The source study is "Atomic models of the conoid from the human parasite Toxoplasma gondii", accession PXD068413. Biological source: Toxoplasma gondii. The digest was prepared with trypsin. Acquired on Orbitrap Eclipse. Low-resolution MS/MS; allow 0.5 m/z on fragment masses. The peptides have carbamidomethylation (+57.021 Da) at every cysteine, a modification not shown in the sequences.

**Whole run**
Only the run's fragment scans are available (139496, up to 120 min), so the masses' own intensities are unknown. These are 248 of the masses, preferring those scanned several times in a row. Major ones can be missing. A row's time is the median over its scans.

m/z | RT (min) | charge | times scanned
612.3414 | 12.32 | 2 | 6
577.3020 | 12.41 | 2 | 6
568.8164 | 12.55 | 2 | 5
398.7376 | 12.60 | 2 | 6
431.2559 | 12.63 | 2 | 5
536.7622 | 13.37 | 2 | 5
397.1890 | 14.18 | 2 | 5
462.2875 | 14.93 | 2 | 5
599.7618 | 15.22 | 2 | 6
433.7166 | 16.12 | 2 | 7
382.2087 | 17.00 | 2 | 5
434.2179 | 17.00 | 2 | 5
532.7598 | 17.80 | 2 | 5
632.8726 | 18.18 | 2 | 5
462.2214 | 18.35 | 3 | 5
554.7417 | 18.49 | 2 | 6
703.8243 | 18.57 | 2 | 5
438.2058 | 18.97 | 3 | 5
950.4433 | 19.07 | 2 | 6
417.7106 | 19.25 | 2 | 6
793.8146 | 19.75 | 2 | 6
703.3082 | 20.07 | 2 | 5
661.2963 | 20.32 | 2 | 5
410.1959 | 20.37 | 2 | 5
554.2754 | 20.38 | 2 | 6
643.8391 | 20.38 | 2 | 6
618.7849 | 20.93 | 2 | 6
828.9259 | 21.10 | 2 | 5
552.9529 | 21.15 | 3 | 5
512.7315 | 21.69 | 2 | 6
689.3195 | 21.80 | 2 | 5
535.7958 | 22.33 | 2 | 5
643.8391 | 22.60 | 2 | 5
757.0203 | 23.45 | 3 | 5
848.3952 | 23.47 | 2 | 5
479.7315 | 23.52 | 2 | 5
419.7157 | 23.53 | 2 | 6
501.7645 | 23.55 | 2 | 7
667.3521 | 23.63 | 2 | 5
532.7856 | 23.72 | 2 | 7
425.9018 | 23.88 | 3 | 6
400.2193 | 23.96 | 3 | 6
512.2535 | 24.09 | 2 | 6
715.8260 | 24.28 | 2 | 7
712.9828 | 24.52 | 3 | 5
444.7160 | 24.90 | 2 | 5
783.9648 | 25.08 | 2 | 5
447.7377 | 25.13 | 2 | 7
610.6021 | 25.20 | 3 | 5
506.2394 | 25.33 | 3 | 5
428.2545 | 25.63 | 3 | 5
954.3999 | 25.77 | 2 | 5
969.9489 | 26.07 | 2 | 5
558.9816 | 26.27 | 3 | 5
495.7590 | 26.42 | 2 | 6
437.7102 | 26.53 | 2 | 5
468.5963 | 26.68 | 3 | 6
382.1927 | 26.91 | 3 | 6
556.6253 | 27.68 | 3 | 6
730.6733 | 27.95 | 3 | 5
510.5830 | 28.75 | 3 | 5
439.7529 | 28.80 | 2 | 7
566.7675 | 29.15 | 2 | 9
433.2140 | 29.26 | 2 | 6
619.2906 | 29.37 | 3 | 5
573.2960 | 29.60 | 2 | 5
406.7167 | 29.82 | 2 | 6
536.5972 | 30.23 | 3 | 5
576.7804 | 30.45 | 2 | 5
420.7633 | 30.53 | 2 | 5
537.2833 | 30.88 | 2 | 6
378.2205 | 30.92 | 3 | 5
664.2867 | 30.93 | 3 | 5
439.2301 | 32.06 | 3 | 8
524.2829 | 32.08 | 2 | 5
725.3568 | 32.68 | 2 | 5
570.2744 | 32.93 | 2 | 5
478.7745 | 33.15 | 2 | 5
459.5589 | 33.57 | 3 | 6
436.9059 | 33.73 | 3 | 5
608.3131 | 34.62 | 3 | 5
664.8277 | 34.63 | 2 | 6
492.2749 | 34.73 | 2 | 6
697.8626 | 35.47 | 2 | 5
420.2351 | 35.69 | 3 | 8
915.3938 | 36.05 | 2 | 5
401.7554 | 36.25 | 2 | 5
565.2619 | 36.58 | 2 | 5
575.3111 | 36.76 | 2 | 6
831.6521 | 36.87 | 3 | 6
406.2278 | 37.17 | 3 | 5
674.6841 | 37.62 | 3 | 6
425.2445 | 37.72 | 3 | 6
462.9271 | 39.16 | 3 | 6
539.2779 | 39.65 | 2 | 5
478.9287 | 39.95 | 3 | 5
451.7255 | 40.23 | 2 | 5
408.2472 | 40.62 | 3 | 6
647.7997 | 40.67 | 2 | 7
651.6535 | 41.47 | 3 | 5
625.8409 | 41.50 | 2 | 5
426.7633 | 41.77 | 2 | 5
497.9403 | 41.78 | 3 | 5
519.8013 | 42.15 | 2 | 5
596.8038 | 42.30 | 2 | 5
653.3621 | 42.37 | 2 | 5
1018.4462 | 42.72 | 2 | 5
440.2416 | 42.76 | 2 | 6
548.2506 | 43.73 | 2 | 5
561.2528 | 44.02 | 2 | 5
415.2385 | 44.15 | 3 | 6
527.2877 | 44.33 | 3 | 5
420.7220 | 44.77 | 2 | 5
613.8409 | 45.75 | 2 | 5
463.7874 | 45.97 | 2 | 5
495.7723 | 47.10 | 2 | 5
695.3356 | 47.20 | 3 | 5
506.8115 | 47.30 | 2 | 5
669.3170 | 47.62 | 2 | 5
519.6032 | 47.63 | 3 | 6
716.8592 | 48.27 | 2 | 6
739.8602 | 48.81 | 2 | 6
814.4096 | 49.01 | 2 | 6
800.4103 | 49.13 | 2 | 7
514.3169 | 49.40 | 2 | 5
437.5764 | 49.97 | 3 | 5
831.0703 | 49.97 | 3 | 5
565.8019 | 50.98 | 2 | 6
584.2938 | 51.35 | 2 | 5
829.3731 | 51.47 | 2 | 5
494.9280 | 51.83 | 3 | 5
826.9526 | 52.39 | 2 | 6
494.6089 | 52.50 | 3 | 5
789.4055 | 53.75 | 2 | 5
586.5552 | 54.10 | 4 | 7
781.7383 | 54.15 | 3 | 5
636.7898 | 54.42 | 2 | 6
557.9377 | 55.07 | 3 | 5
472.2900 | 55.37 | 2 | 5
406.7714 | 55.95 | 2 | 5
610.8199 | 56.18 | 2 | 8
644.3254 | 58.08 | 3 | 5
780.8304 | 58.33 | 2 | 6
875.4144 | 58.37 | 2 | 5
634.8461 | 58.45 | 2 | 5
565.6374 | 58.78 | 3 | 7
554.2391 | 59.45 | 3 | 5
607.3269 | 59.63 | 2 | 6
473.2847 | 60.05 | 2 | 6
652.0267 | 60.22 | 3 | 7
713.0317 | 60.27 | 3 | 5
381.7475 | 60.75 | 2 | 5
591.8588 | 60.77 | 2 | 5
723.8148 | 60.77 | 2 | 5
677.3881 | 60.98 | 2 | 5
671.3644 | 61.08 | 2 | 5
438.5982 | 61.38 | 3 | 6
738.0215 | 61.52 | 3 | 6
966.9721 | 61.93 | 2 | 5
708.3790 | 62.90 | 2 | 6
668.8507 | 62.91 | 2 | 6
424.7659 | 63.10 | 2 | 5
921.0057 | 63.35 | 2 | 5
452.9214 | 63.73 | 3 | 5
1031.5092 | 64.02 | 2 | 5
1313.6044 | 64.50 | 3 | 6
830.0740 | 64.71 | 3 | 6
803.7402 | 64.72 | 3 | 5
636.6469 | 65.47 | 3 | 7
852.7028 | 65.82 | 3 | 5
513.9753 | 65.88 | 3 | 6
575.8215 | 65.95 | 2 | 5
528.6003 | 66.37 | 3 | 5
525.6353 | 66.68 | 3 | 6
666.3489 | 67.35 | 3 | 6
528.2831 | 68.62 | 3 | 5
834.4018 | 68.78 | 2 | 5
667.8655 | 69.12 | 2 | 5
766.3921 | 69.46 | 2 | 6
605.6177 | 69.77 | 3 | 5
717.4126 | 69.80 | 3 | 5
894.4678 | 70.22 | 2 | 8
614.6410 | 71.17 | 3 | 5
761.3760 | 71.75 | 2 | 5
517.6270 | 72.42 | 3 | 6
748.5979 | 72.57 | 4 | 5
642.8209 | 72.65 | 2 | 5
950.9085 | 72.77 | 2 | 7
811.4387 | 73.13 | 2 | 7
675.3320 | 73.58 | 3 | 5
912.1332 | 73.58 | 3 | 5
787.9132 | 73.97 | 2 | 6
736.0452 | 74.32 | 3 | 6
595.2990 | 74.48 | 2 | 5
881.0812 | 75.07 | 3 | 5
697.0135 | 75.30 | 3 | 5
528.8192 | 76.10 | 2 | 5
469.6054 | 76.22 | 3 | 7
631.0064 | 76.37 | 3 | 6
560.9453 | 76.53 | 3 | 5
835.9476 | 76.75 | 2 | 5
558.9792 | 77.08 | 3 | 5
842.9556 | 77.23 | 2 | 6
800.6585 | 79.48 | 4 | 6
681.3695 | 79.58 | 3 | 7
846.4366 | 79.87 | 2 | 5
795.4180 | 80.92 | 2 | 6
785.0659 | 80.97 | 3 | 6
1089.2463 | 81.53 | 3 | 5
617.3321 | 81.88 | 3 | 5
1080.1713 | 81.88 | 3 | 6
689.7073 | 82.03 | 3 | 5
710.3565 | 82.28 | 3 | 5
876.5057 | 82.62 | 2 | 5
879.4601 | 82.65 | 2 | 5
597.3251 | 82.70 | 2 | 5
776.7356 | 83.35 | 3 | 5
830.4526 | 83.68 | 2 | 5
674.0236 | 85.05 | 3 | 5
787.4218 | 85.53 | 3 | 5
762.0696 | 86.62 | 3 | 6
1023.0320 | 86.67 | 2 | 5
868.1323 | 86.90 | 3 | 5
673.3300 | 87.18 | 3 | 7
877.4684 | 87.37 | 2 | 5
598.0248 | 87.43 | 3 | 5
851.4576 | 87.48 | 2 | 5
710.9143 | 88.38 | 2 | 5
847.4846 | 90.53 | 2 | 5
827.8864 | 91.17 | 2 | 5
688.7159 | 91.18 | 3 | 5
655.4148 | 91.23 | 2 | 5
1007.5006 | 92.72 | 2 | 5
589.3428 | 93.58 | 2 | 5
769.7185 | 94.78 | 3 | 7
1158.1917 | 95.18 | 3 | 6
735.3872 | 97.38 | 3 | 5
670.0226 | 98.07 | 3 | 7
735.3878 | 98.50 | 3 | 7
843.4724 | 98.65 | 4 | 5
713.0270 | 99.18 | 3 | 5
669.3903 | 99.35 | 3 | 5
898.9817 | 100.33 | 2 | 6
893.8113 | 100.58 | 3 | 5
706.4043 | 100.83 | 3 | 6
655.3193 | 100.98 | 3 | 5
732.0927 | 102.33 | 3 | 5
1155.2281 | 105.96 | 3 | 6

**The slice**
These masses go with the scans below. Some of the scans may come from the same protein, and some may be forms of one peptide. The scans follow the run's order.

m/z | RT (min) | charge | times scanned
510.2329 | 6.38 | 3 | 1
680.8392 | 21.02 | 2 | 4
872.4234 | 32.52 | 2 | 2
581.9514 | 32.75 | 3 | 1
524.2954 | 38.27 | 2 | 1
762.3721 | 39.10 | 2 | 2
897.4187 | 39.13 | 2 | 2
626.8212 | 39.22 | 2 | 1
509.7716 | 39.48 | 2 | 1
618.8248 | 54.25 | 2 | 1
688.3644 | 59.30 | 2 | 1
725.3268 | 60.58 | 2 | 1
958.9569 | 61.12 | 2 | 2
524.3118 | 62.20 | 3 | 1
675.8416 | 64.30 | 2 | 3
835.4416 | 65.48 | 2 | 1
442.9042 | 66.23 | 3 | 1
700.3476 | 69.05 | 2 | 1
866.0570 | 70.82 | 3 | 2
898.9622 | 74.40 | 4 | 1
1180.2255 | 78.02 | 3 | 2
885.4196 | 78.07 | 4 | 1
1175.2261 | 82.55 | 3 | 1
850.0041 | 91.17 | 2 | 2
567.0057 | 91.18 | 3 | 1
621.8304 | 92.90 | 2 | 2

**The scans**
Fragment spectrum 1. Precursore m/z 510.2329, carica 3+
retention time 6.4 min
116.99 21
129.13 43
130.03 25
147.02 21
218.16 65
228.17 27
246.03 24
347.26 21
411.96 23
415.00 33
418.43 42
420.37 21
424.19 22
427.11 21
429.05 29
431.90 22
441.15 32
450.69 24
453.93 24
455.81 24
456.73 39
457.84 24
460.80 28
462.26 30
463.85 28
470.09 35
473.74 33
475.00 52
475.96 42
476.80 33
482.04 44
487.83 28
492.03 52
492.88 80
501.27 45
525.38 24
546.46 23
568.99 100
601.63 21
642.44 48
Interpreted peaks: 147.02 y1 +K, 218.16 y2 +A, 347.26 y3 +E, 418.43 y4 +A, 546.46 y5 +K, 424.19 y8++ +EAT, 482.04 y9++ +D, 525.38 y10++ +S, 568.99 y11++ +S, 642.44 y12++ +M(ox), 246.03 b3 +SGT, 492.03 b10++, 129.13 y1-H2O, 228.17 b3-H2O, 116.99 a2, 462.26 y13+++ or b5-H2O
Proposed peptide: SGTM(ox)SSDEATKAEAK [almost certain]

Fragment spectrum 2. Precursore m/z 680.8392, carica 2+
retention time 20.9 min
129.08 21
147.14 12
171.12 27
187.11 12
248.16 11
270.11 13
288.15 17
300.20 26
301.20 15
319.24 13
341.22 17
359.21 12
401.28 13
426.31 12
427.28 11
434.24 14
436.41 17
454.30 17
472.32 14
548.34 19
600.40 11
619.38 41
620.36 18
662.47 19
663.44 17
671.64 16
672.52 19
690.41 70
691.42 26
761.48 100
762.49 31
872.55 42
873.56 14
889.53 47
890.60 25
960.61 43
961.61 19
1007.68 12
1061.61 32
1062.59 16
Interpreted peaks: 147.14 y1 +K, 248.16 y2 +T, 319.24 y3 +A, 434.24 y4 +D, 548.34 y5 +N, 619.38 y6 +A, 690.41 y7 +A, 761.48 y8 +A, 889.53 y9 +Q, 960.61 y10 +A, 1061.61 y11 +T, 171.12 b2 +LG, 300.20 b3 +E, 401.28 b4 +T, 472.32 b5 +A, 600.40 b6 +Q, 129.08 y1-H2O, 436.41 y9-H2O++, 454.30 b5-H2O, 620.36 y6 M+1, 691.42 y7 M+1, 762.49 y8 M+1, 890.60 y9 M+1, 961.61 y10 M+1, 1062.59 y11 M+1
Proposed peptide: LGETAQAAANDATK [almost certain]

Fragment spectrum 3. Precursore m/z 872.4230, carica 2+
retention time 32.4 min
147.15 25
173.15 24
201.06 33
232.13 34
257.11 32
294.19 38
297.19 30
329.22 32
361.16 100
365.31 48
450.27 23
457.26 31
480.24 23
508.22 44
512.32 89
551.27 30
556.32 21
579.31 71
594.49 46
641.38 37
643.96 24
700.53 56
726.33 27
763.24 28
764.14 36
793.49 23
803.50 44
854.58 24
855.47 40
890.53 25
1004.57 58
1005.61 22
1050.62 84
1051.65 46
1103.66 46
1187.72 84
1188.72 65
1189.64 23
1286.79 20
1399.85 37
Interpreted peaks: 147.15 y1 +K, 803.50 y7, 890.53 y8 +S, 1004.57 y9 +N, 1103.66 y10 +V, 1399.85 y13 +PAQ, 700.53 y13++, 201.06 b2 +AE, 641.38 b7, 854.58 b9 +VN, 173.15 a2, 1005.61 y9 M+1
Proposed peptide: AEGSPAQVNSPETSELK [highly likely]

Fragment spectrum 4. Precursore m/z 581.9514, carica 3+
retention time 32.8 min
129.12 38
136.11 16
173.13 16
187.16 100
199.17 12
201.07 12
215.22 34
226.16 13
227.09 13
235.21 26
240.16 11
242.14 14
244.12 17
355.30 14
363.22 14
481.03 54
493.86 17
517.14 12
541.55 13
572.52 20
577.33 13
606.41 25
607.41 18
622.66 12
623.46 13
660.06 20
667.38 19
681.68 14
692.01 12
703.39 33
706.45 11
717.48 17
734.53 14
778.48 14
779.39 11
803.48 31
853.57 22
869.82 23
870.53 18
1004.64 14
The same neutral mass as scan 3, in a different charge state and at about the same time. Shared peaks include scan 3's b2, y7 and y9.
Interpreted peaks: 577.33 y5, 706.45 y6 +E, 803.48 y7 +P, 1004.64 y9 +NS, 201.07 b2 +AE, 129.12 y1-H2O, 242.14 y2-H2O, 493.86 y9-H2O++, 240.16 b3-H2O, 173.13 a2 or b4++
Proposed peptide: AEGSPAQVNSPETSELK [highly likely]

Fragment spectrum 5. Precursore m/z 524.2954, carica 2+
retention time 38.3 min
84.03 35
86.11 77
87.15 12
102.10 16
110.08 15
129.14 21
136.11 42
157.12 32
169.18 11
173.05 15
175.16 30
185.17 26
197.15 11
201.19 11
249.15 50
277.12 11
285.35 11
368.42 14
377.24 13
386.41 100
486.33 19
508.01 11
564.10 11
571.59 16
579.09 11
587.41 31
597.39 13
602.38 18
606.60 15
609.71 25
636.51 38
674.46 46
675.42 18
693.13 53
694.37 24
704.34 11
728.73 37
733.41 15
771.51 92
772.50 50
Interpreted peaks: 175.16 y1 +R, 486.33 y4 +TLP, 587.41 y5 +T, 674.46 y6 +S, 771.51 y7 +P, 386.41 y7++, 277.12 b2 +LY, 157.12 y1-H2O, 249.15 a2, 136.11 imm(Y), 675.42 y6 M+1, 772.50 y7 M+1
Proposed peptide: LYPSTTLPR [almost certain]

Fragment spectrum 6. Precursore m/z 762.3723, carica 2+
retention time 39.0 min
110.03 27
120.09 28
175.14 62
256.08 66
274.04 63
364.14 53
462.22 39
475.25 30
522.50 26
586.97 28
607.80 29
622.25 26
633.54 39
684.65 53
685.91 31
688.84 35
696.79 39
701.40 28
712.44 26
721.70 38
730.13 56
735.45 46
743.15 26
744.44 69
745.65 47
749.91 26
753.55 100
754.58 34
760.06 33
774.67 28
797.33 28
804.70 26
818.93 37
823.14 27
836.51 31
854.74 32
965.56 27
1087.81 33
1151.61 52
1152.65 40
Interpreted peaks: 735.45 y7, 836.51 y8 +T, 965.56 y9 +E, 1151.61 y11 +GE, 175.14 y1 or b2, 753.55 prec-H2O++, 1152.65 y11 M+1
Proposed peptide: SSVVGEETSVGIM(ox)GR [highly likely]

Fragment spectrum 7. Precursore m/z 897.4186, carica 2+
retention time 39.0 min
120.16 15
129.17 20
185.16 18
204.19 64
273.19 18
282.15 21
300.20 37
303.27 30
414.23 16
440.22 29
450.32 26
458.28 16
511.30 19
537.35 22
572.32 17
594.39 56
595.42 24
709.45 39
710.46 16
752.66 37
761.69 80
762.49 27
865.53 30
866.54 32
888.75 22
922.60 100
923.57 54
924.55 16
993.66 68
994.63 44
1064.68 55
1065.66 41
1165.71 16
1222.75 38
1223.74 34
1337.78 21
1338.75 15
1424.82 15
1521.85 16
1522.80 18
Interpreted peaks: 204.19 y2 +GK, 303.27 y3 +V, 450.32 y4 +F, 537.35 y5 +S, 594.39 y6 +G, 709.45 y7 +D, 865.53 y9 +GV, 922.60 y10 +G, 993.66 y11 +A, 1064.68 y12 +A, 1165.71 y13 +T, 1222.75 y14 +G, 1337.78 y15 +D, 1424.82 y16 +S, 1521.85 y17 +P, 761.69 y17++, 273.19 b3 +ASN, 572.32 b6 +PSD, 129.17 y1-H2O, 440.22 b5-NH3, 888.75 prec-H2O++, 120.16 imm(F), 595.42 y6 M+1, 710.46 y7 M+1, 923.57 y10 M+1, 994.63 y11 M+1, 1065.66 y12 M+1, 1223.74 y14 M+1, 1338.75 y15 M+1, 1522.80 y17 M+1
Proposed peptide: ASNPSDGTAAGGVDGSFVGK [almost certain]

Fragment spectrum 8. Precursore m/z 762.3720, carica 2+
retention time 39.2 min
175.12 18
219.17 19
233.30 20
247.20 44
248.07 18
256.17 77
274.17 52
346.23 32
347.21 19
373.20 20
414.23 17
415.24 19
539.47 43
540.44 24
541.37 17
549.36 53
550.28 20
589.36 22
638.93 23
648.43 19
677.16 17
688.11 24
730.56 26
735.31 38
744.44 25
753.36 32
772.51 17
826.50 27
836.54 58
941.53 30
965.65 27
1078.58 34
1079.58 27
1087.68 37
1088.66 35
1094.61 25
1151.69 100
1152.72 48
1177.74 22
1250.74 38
Same precursor as scan 6 and at about the same time. The peaks in common include scan 6's y7, y8, y9 and y11.
Interpreted peaks: 549.36 y5, 648.43 y6 +V, 735.31 y7 +S, 836.54 y8 +T, 965.65 y9 +E, 1094.61 y10 +E, 1151.69 y11 +G, 1250.74 y12 +V, 274.17 b3 +SSV, 373.20 b4 +V, 256.17 b3-H2O, 175.12 b2 or y1, 753.36 prec-H2O++, 550.28 y5 M+1, 1152.72 y11 M+1
Proposed peptide: SSVVGEETSVGIM(ox)GR [almost certain]

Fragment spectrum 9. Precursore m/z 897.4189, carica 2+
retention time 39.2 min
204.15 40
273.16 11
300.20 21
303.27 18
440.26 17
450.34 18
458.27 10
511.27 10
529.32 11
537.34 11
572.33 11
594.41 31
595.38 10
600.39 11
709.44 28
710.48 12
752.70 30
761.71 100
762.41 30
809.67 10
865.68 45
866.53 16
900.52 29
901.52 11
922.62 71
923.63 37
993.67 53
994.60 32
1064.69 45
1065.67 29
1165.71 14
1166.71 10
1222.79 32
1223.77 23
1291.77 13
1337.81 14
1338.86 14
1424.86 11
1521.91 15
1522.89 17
The same precursor as scan 7 and at about the same time. The peaks in common include scan 7's y11, y12, y13, y14, y15, y16, y17 and y17++.
Interpreted peaks: 204.15 y2 +GK, 303.27 y3 +V, 450.34 y4 +F, 537.34 y5 +S, 594.41 y6 +G, 709.44 y7 +D, 865.68 y9 +GV, 922.62 y10 +G, 993.67 y11 +A, 1064.69 y12 +A, 1165.71 y13 +T, 1222.79 y14 +G, 1337.81 y15 +D, 1424.86 y16 +S, 1521.91 y17 +P, 761.71 y17++, 273.16 b3 +ASN, 572.33 b6 +PSD, 752.70 y17-H2O++, 809.67 y18-H2O++, 440.26 b5-NH3, 595.38 y6 M+1, 710.48 y7 M+1, 866.53 y9 M+1, 923.63 y10 M+1, 994.60 y11 M+1, 1065.67 y12 M+1, 1166.71 y13 M+1, 1223.77 y14 M+1, 1338.86 y15 M+1, 1522.89 y17 M+1
Proposed peptide: ASNPSDGTAAGGVDGSFVGK [almost certain]

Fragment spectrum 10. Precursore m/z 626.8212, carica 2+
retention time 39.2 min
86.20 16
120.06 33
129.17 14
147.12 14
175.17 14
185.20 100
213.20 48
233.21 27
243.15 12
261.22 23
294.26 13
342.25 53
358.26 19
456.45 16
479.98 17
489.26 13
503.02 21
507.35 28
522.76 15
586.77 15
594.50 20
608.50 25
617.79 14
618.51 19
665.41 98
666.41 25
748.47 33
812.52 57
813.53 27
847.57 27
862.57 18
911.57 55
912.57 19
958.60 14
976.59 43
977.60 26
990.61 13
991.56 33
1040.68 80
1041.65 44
Interpreted peaks: 175.17 y1 +R, 507.35 y4 +GFQ, 608.50 y5 +T, 665.41 y6 +G, 812.52 y7 +M(ox), 911.57 y8 +V, 456.45 y8++, 1040.68 y9 +E, 213.20 b2 +VI, 342.25 b3 +E, 489.26 y4-H2O, 185.20 a2, 617.79 prec-H2O++, 86.20 imm(L/I), 120.06 imm(F), 666.41 y6 M+1, 813.53 y7 M+1, 912.57 y8 M+1, 1041.65 y9 M+1
Proposed peptide: VIEVM(ox)GTGFQR [almost certain]

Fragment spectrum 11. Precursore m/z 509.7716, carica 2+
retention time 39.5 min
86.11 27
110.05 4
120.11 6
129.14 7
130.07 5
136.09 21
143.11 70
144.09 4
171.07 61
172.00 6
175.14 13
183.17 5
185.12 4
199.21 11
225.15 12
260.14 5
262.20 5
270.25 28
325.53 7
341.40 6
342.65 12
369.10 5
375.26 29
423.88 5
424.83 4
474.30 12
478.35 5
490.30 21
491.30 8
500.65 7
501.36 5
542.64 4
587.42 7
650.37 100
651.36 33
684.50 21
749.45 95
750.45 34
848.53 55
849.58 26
Interpreted peaks: 175.14 y1 +R, 262.20 y2 +S, 375.26 y3 +L, 490.30 y4 +D, 650.37 y5 +C, 749.45 y6 +V, 848.53 y7 +V, 171.07 b2 +GI, 270.25 b3 +V, 143.11 a2, 86.11 imm(L/I), 491.30 y4 M+1, 651.36 y5 M+1, 750.45 y6 M+1, 849.58 y7 M+1
Proposed peptide: GIVVCDLSR [almost certain]

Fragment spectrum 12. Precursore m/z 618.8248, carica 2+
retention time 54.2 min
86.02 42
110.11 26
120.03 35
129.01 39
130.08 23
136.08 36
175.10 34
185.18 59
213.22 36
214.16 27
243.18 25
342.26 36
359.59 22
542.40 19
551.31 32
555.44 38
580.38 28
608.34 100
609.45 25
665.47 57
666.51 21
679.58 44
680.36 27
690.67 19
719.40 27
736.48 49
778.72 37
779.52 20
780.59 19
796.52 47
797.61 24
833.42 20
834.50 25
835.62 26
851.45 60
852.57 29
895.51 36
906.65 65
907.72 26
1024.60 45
Relative to scan 10, this peptide measures about 15.99 Da lighter. Recurring here: scan 10's b2, b3, y1, y5 and y6. Shifted by that mass: scan 10's y7 to 796.52, y8 to 895.51, y9 to 1024.60.
Interpreted peaks: 175.10 y1 +R, 608.34 y5, 665.47 y6 +G, 796.52 y7 +M, 895.51 y8 +V, 1024.60 y9 +E, 213.22 b2 +VI, 342.26 b3 +E, 185.18 a2, 86.02 imm(L/I), 120.03 imm(F), 609.45 y5 M+1, 666.51 y6 M+1, 797.61 y7 M+1
Proposed peptide: VIEVMGTGFQR [almost certain]

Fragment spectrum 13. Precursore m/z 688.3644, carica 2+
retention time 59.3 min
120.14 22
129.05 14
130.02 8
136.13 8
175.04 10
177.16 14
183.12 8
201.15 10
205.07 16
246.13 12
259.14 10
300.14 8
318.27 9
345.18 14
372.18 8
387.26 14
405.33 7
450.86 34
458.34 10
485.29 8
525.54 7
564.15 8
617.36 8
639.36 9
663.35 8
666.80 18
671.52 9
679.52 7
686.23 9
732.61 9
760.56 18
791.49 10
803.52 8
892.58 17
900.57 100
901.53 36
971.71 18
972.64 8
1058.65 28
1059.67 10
Interpreted peaks: 617.36 y6, 732.61 y7 +D, 803.52 y8 +A, 900.57 y9 +P, 450.86 y9++, 971.71 y10 +A, 1058.65 y11 +S, 205.07 b2 +GF, 318.27 b3 +L, 405.33 b4 +S, 201.15 y2-NH3, 300.14 b3-H2O, 387.26 b4-H2O, 458.34 b5-H2O, 177.16 a2, 679.52 prec-H2O++, 120.14 imm(F), 901.53 y9 M+1, 972.64 y10 M+1, 1059.67 y11 M+1
Proposed peptide: GFLSAPADTLQGAK [almost certain]

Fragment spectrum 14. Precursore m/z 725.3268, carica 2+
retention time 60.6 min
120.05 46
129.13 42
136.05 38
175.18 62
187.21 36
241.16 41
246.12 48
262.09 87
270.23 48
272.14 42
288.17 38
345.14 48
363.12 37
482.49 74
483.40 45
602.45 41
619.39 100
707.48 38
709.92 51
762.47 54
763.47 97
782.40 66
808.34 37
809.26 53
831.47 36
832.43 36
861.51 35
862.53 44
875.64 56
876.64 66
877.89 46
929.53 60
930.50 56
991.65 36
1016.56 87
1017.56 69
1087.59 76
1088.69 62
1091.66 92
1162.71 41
Interpreted peaks: 175.18 y1 +R, 246.12 y2 +A, 619.39 y5 +PFE, 782.40 y6 +Y, 929.53 y7 +F, 1016.56 y8 +S, 1087.59 y9 +A, 262.09 b2 +M(ox)N, 363.12 b3 +T, 831.47 b7, 345.14 b3-H2O, 136.05 imm(Y), 1017.56 y8 M+1, 1088.69 y9 M+1
Proposed peptide: M(ox)NTASFYPFEAR [almost certain]

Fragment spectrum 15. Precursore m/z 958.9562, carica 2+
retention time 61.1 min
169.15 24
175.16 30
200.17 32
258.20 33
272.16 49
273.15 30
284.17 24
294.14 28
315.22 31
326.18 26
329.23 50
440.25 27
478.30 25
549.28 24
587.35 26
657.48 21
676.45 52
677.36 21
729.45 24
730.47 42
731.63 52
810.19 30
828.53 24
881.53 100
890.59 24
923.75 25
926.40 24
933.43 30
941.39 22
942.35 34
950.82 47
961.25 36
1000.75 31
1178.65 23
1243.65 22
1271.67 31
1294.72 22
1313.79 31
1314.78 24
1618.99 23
Interpreted peaks: 294.14 y2 +M(ox)K, 478.30 y4 +AL, 549.28 y5 +A, 926.40 y8 +VDY, 1313.79 y13, 200.17 b2 +QA, 329.23 b3 +E, 440.25 b4-NH3, 587.35 b5-NH3, 657.48 y13++ or b6-H2O, 950.82 prec-NH3++, 1314.78 y13 M+1
Proposed peptide: QAEQFASGTAVDYAALM(ox)K [highly likely]

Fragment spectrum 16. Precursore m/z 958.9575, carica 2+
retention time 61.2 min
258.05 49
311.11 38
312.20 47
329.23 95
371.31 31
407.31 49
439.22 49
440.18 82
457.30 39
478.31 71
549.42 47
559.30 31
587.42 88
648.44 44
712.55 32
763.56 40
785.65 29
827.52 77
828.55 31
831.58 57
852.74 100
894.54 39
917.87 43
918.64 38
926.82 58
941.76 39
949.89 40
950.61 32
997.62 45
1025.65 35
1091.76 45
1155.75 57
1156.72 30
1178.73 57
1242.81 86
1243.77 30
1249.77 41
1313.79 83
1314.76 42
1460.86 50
Same precursor as scan 15 and at about the same time. The peaks in common include scan 15's b3, y4, y5 and y13.
Interpreted peaks: 407.31 y3 +LM(ox)K, 478.31 y4 +A, 549.42 y5 +A, 712.55 y6 +Y, 827.52 y7 +D, 997.62 y9 +AV, 1155.75 y11 +GT, 1242.81 y12 +S, 1313.79 y13 +A, 1460.86 y14 +F, 329.23 b3 +QAE, 457.30 b4 +Q, 785.65 y15-H2O++, 312.20 b3-NH3, 439.22 b4-H2O, 949.89 prec-H2O++, 828.55 y7 M+1, 1156.72 y11 M+1, 1243.77 y12 M+1, 1314.76 y13 M+1
Proposed peptide: QAEQFASGTAVDYAALM(ox)K [almost certain]

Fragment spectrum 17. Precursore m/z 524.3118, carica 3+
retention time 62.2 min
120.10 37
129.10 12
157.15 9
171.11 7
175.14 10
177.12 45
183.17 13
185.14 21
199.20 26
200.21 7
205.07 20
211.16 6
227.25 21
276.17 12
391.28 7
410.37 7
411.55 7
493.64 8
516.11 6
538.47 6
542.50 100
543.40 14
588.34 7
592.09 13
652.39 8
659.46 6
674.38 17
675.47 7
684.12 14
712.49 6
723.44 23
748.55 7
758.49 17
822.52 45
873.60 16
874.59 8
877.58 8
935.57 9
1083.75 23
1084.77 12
Interpreted peaks: 175.14 y3++ +TTK, 674.38 y6 +PEV, 873.60 y8 +AK, 493.64 y9++ +I, 1083.75 y10 +P, 542.50 y10++, 592.09 y11++ +V, 684.12 y13++ +AL, 205.07 b2 +GF, 276.17 b3 +A, 129.10 y1-H2O, 748.55 y14-H2O++, 177.12 a2, 120.10 imm(F), 675.47 y6 M+1, 874.59 y8 M+1, 1084.77 y10 M+1
Proposed peptide: GFALVPIAKPEVTTK [almost certain]

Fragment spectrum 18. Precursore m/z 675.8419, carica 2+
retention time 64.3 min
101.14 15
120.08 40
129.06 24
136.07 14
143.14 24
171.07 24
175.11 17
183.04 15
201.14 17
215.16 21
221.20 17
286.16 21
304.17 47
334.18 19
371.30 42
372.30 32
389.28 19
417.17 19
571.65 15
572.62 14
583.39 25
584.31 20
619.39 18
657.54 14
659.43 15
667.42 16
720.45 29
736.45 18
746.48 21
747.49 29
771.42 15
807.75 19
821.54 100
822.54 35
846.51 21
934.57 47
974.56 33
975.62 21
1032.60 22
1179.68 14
Interpreted peaks: 175.11 y1 +R, 619.39 y5, 720.45 y6 +T, 821.54 y7 +T, 934.57 y8 +L, 304.17 b3 +STD, 417.17 b4 +L, 171.07 b2-H2O, 286.16 b3-H2O, 389.28 a4, 822.54 y7 M+1
Proposed peptide: STDLLTTLDESR [almost certain]

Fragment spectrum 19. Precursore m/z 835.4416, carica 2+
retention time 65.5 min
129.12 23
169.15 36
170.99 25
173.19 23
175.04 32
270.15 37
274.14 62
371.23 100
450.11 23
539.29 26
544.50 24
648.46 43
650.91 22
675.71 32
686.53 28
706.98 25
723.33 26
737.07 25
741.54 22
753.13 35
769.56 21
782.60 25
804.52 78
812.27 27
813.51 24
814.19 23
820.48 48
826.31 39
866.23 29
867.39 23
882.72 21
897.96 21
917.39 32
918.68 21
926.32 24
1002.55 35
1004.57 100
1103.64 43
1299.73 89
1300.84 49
Interpreted peaks: 175.04 y1 +R, 274.14 y2 +V, 648.46 y6, 804.52 y8 +GV, 917.39 y9 +L, 1004.57 y10 +S, 1103.64 y11 +V, 1299.73 y13 +PV, 371.23 b4, 866.23 b9, 450.11 b5-H2O, 170.99 a2, 539.29 a6, 826.31 prec-H2O++, 1300.84 y13 M+1
Proposed peptide: TPGDPVVSLGVGTTDVR [almost certain]

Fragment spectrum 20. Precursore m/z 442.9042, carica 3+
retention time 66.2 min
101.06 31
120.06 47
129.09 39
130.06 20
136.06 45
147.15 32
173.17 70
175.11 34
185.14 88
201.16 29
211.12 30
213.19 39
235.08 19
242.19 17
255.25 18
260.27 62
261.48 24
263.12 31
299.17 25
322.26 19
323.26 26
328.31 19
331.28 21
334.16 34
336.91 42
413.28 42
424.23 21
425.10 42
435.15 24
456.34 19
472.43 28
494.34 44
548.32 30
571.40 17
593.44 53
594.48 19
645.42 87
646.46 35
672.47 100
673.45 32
Interpreted peaks: no assignments
Proposed peptide: not identified

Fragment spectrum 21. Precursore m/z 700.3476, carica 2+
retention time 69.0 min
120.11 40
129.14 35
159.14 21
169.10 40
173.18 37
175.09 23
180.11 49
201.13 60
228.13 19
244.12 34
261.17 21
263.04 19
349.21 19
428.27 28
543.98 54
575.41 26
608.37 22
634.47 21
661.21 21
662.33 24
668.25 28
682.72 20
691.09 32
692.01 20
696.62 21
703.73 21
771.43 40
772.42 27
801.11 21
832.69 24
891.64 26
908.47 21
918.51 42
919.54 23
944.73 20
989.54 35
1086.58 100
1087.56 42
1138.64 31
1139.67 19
Interpreted peaks: 175.09 y1 +R, 349.21 y3 +SS, 608.37 y6 +SGD, 771.43 y7 +Y, 918.51 y8 +F, 989.54 y9 +A, 1086.58 y10 +P, 543.98 y10++, 201.13 b2 +SL, 1138.64 b11, 173.18 a2, 691.09 prec-H2O++, 120.11 imm(F), 919.54 y8 M+1, 1087.56 y10 M+1, 1139.67 b11 M+1
Proposed peptide: SLLPAFYSGDSSR [almost certain]

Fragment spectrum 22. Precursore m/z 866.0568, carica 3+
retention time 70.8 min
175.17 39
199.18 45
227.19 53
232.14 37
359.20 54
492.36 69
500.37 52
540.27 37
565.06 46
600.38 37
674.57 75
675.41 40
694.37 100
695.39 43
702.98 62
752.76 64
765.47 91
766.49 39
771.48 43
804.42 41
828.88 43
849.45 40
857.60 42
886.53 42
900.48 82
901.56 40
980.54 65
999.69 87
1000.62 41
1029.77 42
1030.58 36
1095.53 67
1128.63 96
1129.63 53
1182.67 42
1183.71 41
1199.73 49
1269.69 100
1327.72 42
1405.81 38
Interpreted peaks: 175.17 y1 +R, 232.14 y2 +G, 492.36 y4 +FL, 694.37 y6 +SD, 765.47 y7 +A, 980.54 y9 +SQ, 1095.53 y10 +D, 1182.67 y11 +S, 1269.69 y12 +S, 359.20 b3 +SDR, 771.48 b6 +PWE, 900.48 b7 +E, 999.69 b8 +V, 500.37 b8++, 1128.63 b9 +E, 565.06 b9++, 1199.73 b10 +A, 600.38 b10++, 1327.72 b11 +Q, 695.39 y6 M+1, 766.49 y7 M+1, 901.56 b7 M+1, 1000.62 b8 M+1, 1129.63 b9 M+1
Proposed peptide: SDRPWEEVEAQSSDSQASDFLGR [almost certain]

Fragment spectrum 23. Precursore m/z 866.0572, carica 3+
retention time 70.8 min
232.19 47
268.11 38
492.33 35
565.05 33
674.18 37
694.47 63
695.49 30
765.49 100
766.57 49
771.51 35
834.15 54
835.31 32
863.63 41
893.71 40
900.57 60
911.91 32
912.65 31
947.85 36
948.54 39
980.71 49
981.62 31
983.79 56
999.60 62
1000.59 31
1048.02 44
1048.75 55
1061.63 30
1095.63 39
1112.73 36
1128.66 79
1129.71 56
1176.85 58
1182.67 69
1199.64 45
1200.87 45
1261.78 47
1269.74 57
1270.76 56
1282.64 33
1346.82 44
Same precursor as scan 22 and at about the same time. Shared peaks include that scan's y2, y4, y6, y7, y9, y10, y11 and y12.
Interpreted peaks: 232.19 y2 +GR, 492.33 y4 +FL, 694.47 y6 +SD, 765.49 y7 +A, 893.71 y8 +Q, 980.71 y9 +S, 1095.63 y10 +D, 1182.67 y11 +S, 1269.74 y12 +S, 771.51 b6, 900.57 b7 +E, 999.60 b8 +V, 1128.66 b9 +E, 565.05 b9++, 1199.64 b10 +A, 695.49 y6 M+1, 766.57 y7 M+1, 981.62 y9 M+1, 1000.59 b8 M+1, 1129.71 b9 M+1, 1270.76 y12 M+1
Proposed peptide: SDRPWEEVEAQSSDSQASDFLGR [almost certain]

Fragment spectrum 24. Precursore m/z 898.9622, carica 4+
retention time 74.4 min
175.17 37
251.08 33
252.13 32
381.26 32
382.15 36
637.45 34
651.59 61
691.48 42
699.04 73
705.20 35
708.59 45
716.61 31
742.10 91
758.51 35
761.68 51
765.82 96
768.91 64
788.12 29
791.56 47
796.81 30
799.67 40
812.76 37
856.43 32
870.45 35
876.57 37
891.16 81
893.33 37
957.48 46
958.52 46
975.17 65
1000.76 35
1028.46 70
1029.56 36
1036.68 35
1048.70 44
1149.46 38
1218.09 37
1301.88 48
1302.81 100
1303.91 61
Interpreted peaks: 175.17 y1 +R, 870.45 y8, 957.48 y9 +S, 1028.46 y10 +A, 893.33 b16++, 742.10 b19+++ +YM(ox)Q, 1029.56 y10 M+1
Proposed peptide: KPVVLQPPDVKPQQTEYM(ox)QAASLASSSTSVFSR [highly likely]

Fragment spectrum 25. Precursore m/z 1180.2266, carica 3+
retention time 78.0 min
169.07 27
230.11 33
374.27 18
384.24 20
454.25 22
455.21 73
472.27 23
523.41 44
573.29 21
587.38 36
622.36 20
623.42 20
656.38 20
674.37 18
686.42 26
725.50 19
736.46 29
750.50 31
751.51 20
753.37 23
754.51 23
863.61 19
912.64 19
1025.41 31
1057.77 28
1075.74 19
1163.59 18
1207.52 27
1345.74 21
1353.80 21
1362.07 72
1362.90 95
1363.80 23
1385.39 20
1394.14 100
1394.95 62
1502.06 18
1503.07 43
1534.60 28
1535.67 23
Interpreted peaks: 587.38 y5, 750.50 y6 +Y, 863.61 y7 +L, 1207.52 y22++, 1394.14 y25++ +PFE, 1534.60 y28++ +PAL, 230.11 b3 +TGA, 472.27 b6 +AGN, 753.37 b9 +PAL, 454.25 b6-H2O, 455.21 b6-NH3, 622.36 b8-H2O, 623.42 b8-NH3, 736.46 b9-NH3, 725.50 a9
Proposed peptide: TGAAGNPALPFEAQTPEEDAAHDNASILYPM(ox)PAR [about even]

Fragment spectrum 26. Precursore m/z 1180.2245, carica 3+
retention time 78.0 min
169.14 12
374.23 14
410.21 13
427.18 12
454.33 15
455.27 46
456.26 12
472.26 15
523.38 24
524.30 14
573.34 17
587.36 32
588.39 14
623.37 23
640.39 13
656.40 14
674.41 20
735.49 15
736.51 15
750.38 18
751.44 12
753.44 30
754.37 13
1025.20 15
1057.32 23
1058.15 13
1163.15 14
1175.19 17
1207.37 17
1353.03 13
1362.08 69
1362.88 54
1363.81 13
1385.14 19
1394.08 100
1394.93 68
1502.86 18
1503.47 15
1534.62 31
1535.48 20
Interpreted peaks: 587.36 y5, 750.38 y6 +Y, 1057.32 y19++, 1207.37 y22++ +AQT, 1394.08 y25++ +PFE, 1534.62 y28++ +PAL, 472.26 b6, 640.39 b8 +PA, 753.44 b9 +L, 454.33 b6-H2O, 455.27 b6-NH3, 623.37 b8-NH3, 735.49 b9-H2O, 456.26 b6-NH3 M+1, 588.39 y5 M+1, 754.37 b9 M+1
Proposed peptide: TGAAGNPALPFEAQTPEEDAAHDNASILYPM(ox)PAR [about even]

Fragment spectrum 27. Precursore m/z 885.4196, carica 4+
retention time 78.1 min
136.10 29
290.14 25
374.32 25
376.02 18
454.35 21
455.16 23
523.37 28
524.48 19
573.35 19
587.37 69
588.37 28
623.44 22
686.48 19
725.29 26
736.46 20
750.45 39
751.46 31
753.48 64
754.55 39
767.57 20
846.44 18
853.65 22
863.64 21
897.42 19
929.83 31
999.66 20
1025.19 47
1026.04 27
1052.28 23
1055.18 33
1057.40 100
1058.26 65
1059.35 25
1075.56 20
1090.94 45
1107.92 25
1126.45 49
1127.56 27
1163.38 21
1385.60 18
Interpreted peaks: 587.37 y5, 750.45 y6 +Y, 376.02 y6++, 863.64 y7 +L, 1057.40 y19++, 1107.92 y20++ +T, 897.42 y24+++, 929.83 y25+++ +P, 753.48 b9, 1126.45 b12 +PFE, 846.44 y7-NH3, 999.66 y18-H2O++, 454.35 b6-H2O, 455.16 b6-NH3, 623.44 b8-NH3, 736.46 b9-NH3, 136.10 imm(Y), 588.37 y5 M+1, 754.55 b9 M+1, 1127.56 b12 M+1
Proposed peptide: TGAAGNPALPFEAQTPEEDAAHDNASILYPM(ox)PAR [highly likely]

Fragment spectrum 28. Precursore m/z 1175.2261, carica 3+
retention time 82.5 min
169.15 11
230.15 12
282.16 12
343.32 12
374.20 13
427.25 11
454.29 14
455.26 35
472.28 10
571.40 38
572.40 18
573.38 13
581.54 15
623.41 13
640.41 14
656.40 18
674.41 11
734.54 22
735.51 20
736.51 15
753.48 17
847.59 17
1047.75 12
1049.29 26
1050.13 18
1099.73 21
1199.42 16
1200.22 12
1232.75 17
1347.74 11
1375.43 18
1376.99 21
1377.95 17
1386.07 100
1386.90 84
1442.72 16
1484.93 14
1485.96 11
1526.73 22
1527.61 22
Interpreted peaks: 343.32 y3 +PAR, 571.40 y5 +PM, 734.54 y6 +Y, 847.59 y7 +L, 1047.75 y9 +SI, 1232.75 y11 +NA, 1347.74 y12 +D, 674.41 y12++, 1484.93 y13 +H, 1049.29 y19++, 1099.73 y20++ +T, 1199.42 y22++ +AQ, 1386.07 y25++ +PFE, 230.15 b3 +TGA, 472.28 b6 +AGN, 640.41 b8 +PA, 753.48 b9 +L, 1376.99 y25-H2O++, 454.29 b6-H2O, 455.26 b6-NH3, 623.41 b8-NH3, 572.40 y5 M+1, 1485.96 y13 M+1
Proposed peptide: TGAAGNPALPFEAQTPEEDAAHDNASILYPMPAR selected as M+1 [more likely than not] / TGAAGNPALPFEAQ(deam)TPEEDAAHDNASILYPMPAR [less likely]
A deamidated peptide is hard to tell from a heavier isotope of the unmodified one.

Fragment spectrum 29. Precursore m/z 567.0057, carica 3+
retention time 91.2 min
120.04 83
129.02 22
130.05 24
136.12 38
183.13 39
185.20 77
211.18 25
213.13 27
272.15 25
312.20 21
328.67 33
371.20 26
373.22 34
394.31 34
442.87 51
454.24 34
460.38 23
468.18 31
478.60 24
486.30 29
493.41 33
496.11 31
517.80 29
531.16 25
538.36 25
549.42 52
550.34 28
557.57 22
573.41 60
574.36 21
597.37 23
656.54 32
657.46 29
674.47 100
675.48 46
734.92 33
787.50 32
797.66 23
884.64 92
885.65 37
Interpreted peaks: 272.15 y2 +PR, 373.22 y3 +T, 486.30 y4 +L, 573.41 y5 +S, 674.47 y6 +T, 787.50 y7 +L, 394.31 y7++, 884.64 y8 +P, 442.87 y8++, 493.41 y9++ +T, 213.13 b2 +LV, 597.37 y11-H2O++, 185.20 a2, 460.38 a5, 574.36 y5 M+1, 675.48 y6 M+1, 885.65 y8 M+1
Proposed peptide: LVSTSLLTPLTSLTPR [almost certain]

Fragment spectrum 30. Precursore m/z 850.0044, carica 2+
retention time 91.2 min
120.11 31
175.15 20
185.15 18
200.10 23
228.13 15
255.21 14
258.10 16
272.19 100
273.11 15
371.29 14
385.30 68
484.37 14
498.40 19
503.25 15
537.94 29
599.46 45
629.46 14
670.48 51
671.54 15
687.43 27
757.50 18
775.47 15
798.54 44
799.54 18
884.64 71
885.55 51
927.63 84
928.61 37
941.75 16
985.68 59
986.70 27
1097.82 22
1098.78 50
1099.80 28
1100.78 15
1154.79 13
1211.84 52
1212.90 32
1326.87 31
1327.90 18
Interpreted peaks: 175.15 y1 +R, 884.64 y8, 985.68 y9 +T, 1098.78 y10 +L, 1211.84 y11 +L, 1326.87 b13, 255.21 y2-NH3, 484.37 y9-H2O++, 185.15 a2, 272.19 y2 or a3, 885.55 y8 M+1, 986.70 y9 M+1, 1099.80 y10 M+1, 1212.90 y11 M+1, 1327.90 b13 M+1
Proposed peptide: LVSTSLLTPLTSLTPR [highly likely]

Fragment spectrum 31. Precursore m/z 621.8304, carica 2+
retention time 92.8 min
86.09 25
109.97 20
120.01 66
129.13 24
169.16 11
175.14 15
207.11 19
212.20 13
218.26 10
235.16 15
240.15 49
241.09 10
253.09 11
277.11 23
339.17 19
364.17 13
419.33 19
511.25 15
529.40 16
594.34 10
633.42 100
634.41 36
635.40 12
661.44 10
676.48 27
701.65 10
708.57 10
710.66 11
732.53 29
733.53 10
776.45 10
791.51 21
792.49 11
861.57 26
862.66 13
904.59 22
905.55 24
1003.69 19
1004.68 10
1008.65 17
Interpreted peaks: 175.14 y1 +R, 633.42 y5, 732.53 y6 +V, 861.57 y7 +E, 1008.65 y8 +F, 235.16 b2 +FS, 511.25 b4 +FE, 364.17 b3-H2O, 207.11 a2, 86.09 imm(L/I), 634.41 y5 M+1, 733.53 y6 M+1, 862.66 y7 M+1
Proposed peptide: FSFEVPTFLR [almost certain]

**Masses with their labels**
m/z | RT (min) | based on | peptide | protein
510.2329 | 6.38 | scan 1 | SGTM(ox)SSDEATKAEAK | Uncharacterized protein (S8F8A4)
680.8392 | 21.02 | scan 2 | LGETAQAAANDATK | Uncharacterized protein (S8F8A4)
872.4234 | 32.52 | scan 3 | AEGSPAQVNSPETSELK | Uncharacterized protein (S8F8A4)
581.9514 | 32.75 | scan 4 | AEGSPAQVNSPETSELK | Uncharacterized protein (S8F8A4)
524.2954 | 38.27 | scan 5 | LYPSTTLPR | Bacterial alpha-2-macroglobulin MG10 domain-containing protein (S8EWM8)
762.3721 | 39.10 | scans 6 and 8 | SSVVGEETSVGIM(ox)GR | Uncharacterized protein (S8F8A4)
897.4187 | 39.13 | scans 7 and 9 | ASNPSDGTAAGGVDGSFVGK | Uncharacterized protein (S8F8A4)
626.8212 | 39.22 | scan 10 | VIEVM(ox)GTGFQR | Uncharacterized protein (S8F8A4)
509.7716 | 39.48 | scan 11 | GIVVCDLSR | Uncharacterized protein (S8F8A4)
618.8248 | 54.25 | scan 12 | VIEVMGTGFQR | Uncharacterized protein (S8F8A4)
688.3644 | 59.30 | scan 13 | GFLSAPADTLQGAK | Bacterial alpha-2-macroglobulin MG10 domain-containing protein (S8EWM8)
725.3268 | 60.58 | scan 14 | M(ox)NTASFYPFEAR | Bacterial alpha-2-macroglobulin MG10 domain-containing protein (S8EWM8)
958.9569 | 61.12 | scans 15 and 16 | QAEQFASGTAVDYAALM(ox)K | Uncharacterized protein (S8F8A4)
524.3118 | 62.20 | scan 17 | GFALVPIAKPEVTTK | Bacterial alpha-2-macroglobulin MG10 domain-containing protein (S8EWM8)
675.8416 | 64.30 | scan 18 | STDLLTTLDESR | KOW motif domain-containing protein (S8GAM4)
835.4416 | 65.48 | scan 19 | TPGDPVVSLGVGTTDVR | Bacterial alpha-2-macroglobulin MG10 domain-containing protein (S8EWM8)
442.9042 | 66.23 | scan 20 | unassigned | -
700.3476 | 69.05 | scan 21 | SLLPAFYSGDSSR | Bacterial alpha-2-macroglobulin MG10 domain-containing protein (S8EWM8)
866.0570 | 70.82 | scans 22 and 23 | SDRPWEEVEAQSSDSQASDFLGR | Uncharacterized protein (S8F8A4)
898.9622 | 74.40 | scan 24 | KPVVLQPPDVKPQQTEYM(ox)QAASLASSSTSVFSR | Bacterial alpha-2-macroglobulin MG10 domain-containing protein (S8EWM8)
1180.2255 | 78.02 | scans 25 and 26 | TGAAGNPALPFEAQTPEEDAAHDNASILYPM(ox)PAR (uncertain) | Uncharacterized protein (S8F8A4), if the peptide is right
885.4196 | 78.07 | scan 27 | TGAAGNPALPFEAQTPEEDAAHDNASILYPM(ox)PAR | Uncharacterized protein (S8F8A4)
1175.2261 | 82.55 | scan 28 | TGAAGNPALPFEAQTPEEDAAHDNASILYPMPAR selected as M+1 (uncertain) | Uncharacterized protein (S8F8A4)
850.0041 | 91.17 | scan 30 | LVSTSLLTPLTSLTPR | Bacterial alpha-2-macroglobulin MG10 domain-containing protein (S8EWM8)
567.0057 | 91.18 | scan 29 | LVSTSLLTPLTSLTPR | Bacterial alpha-2-macroglobulin MG10 domain-containing protein (S8EWM8)
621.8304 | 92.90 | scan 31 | FSFEVPTFLR | Bacterial alpha-2-macroglobulin MG10 domain-containing protein (S8EWM8)

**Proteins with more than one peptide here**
- Scans 1, 2, 3, 4, 6, 7, 8, 9, 10, 11, 12, 15, 16, 22, 23, 27 and 28: 10 peptides of Uncharacterized protein (TGME49_297160, S8F8A4). These scans cover residues 129-165, 169-202, 210-224, 286-296, 323-331, 385-402, 405-427, 448-461 and 505-519 of its 564 residues. Scans 25 and 26 may belong here too.
- Scans 5, 13, 14, 17, 19, 21, 24, 29, 30 and 31: 9 peptides of Bacterial alpha-2-macroglobulin MG10 domain-containing protein (TGME49_288000, S8EWM8). These scans cover residues 465-497, 933-964, 1262-1271, 1650-1658, 2155-2170, 2274-2285 and 2393-2419 of its 2983 residues.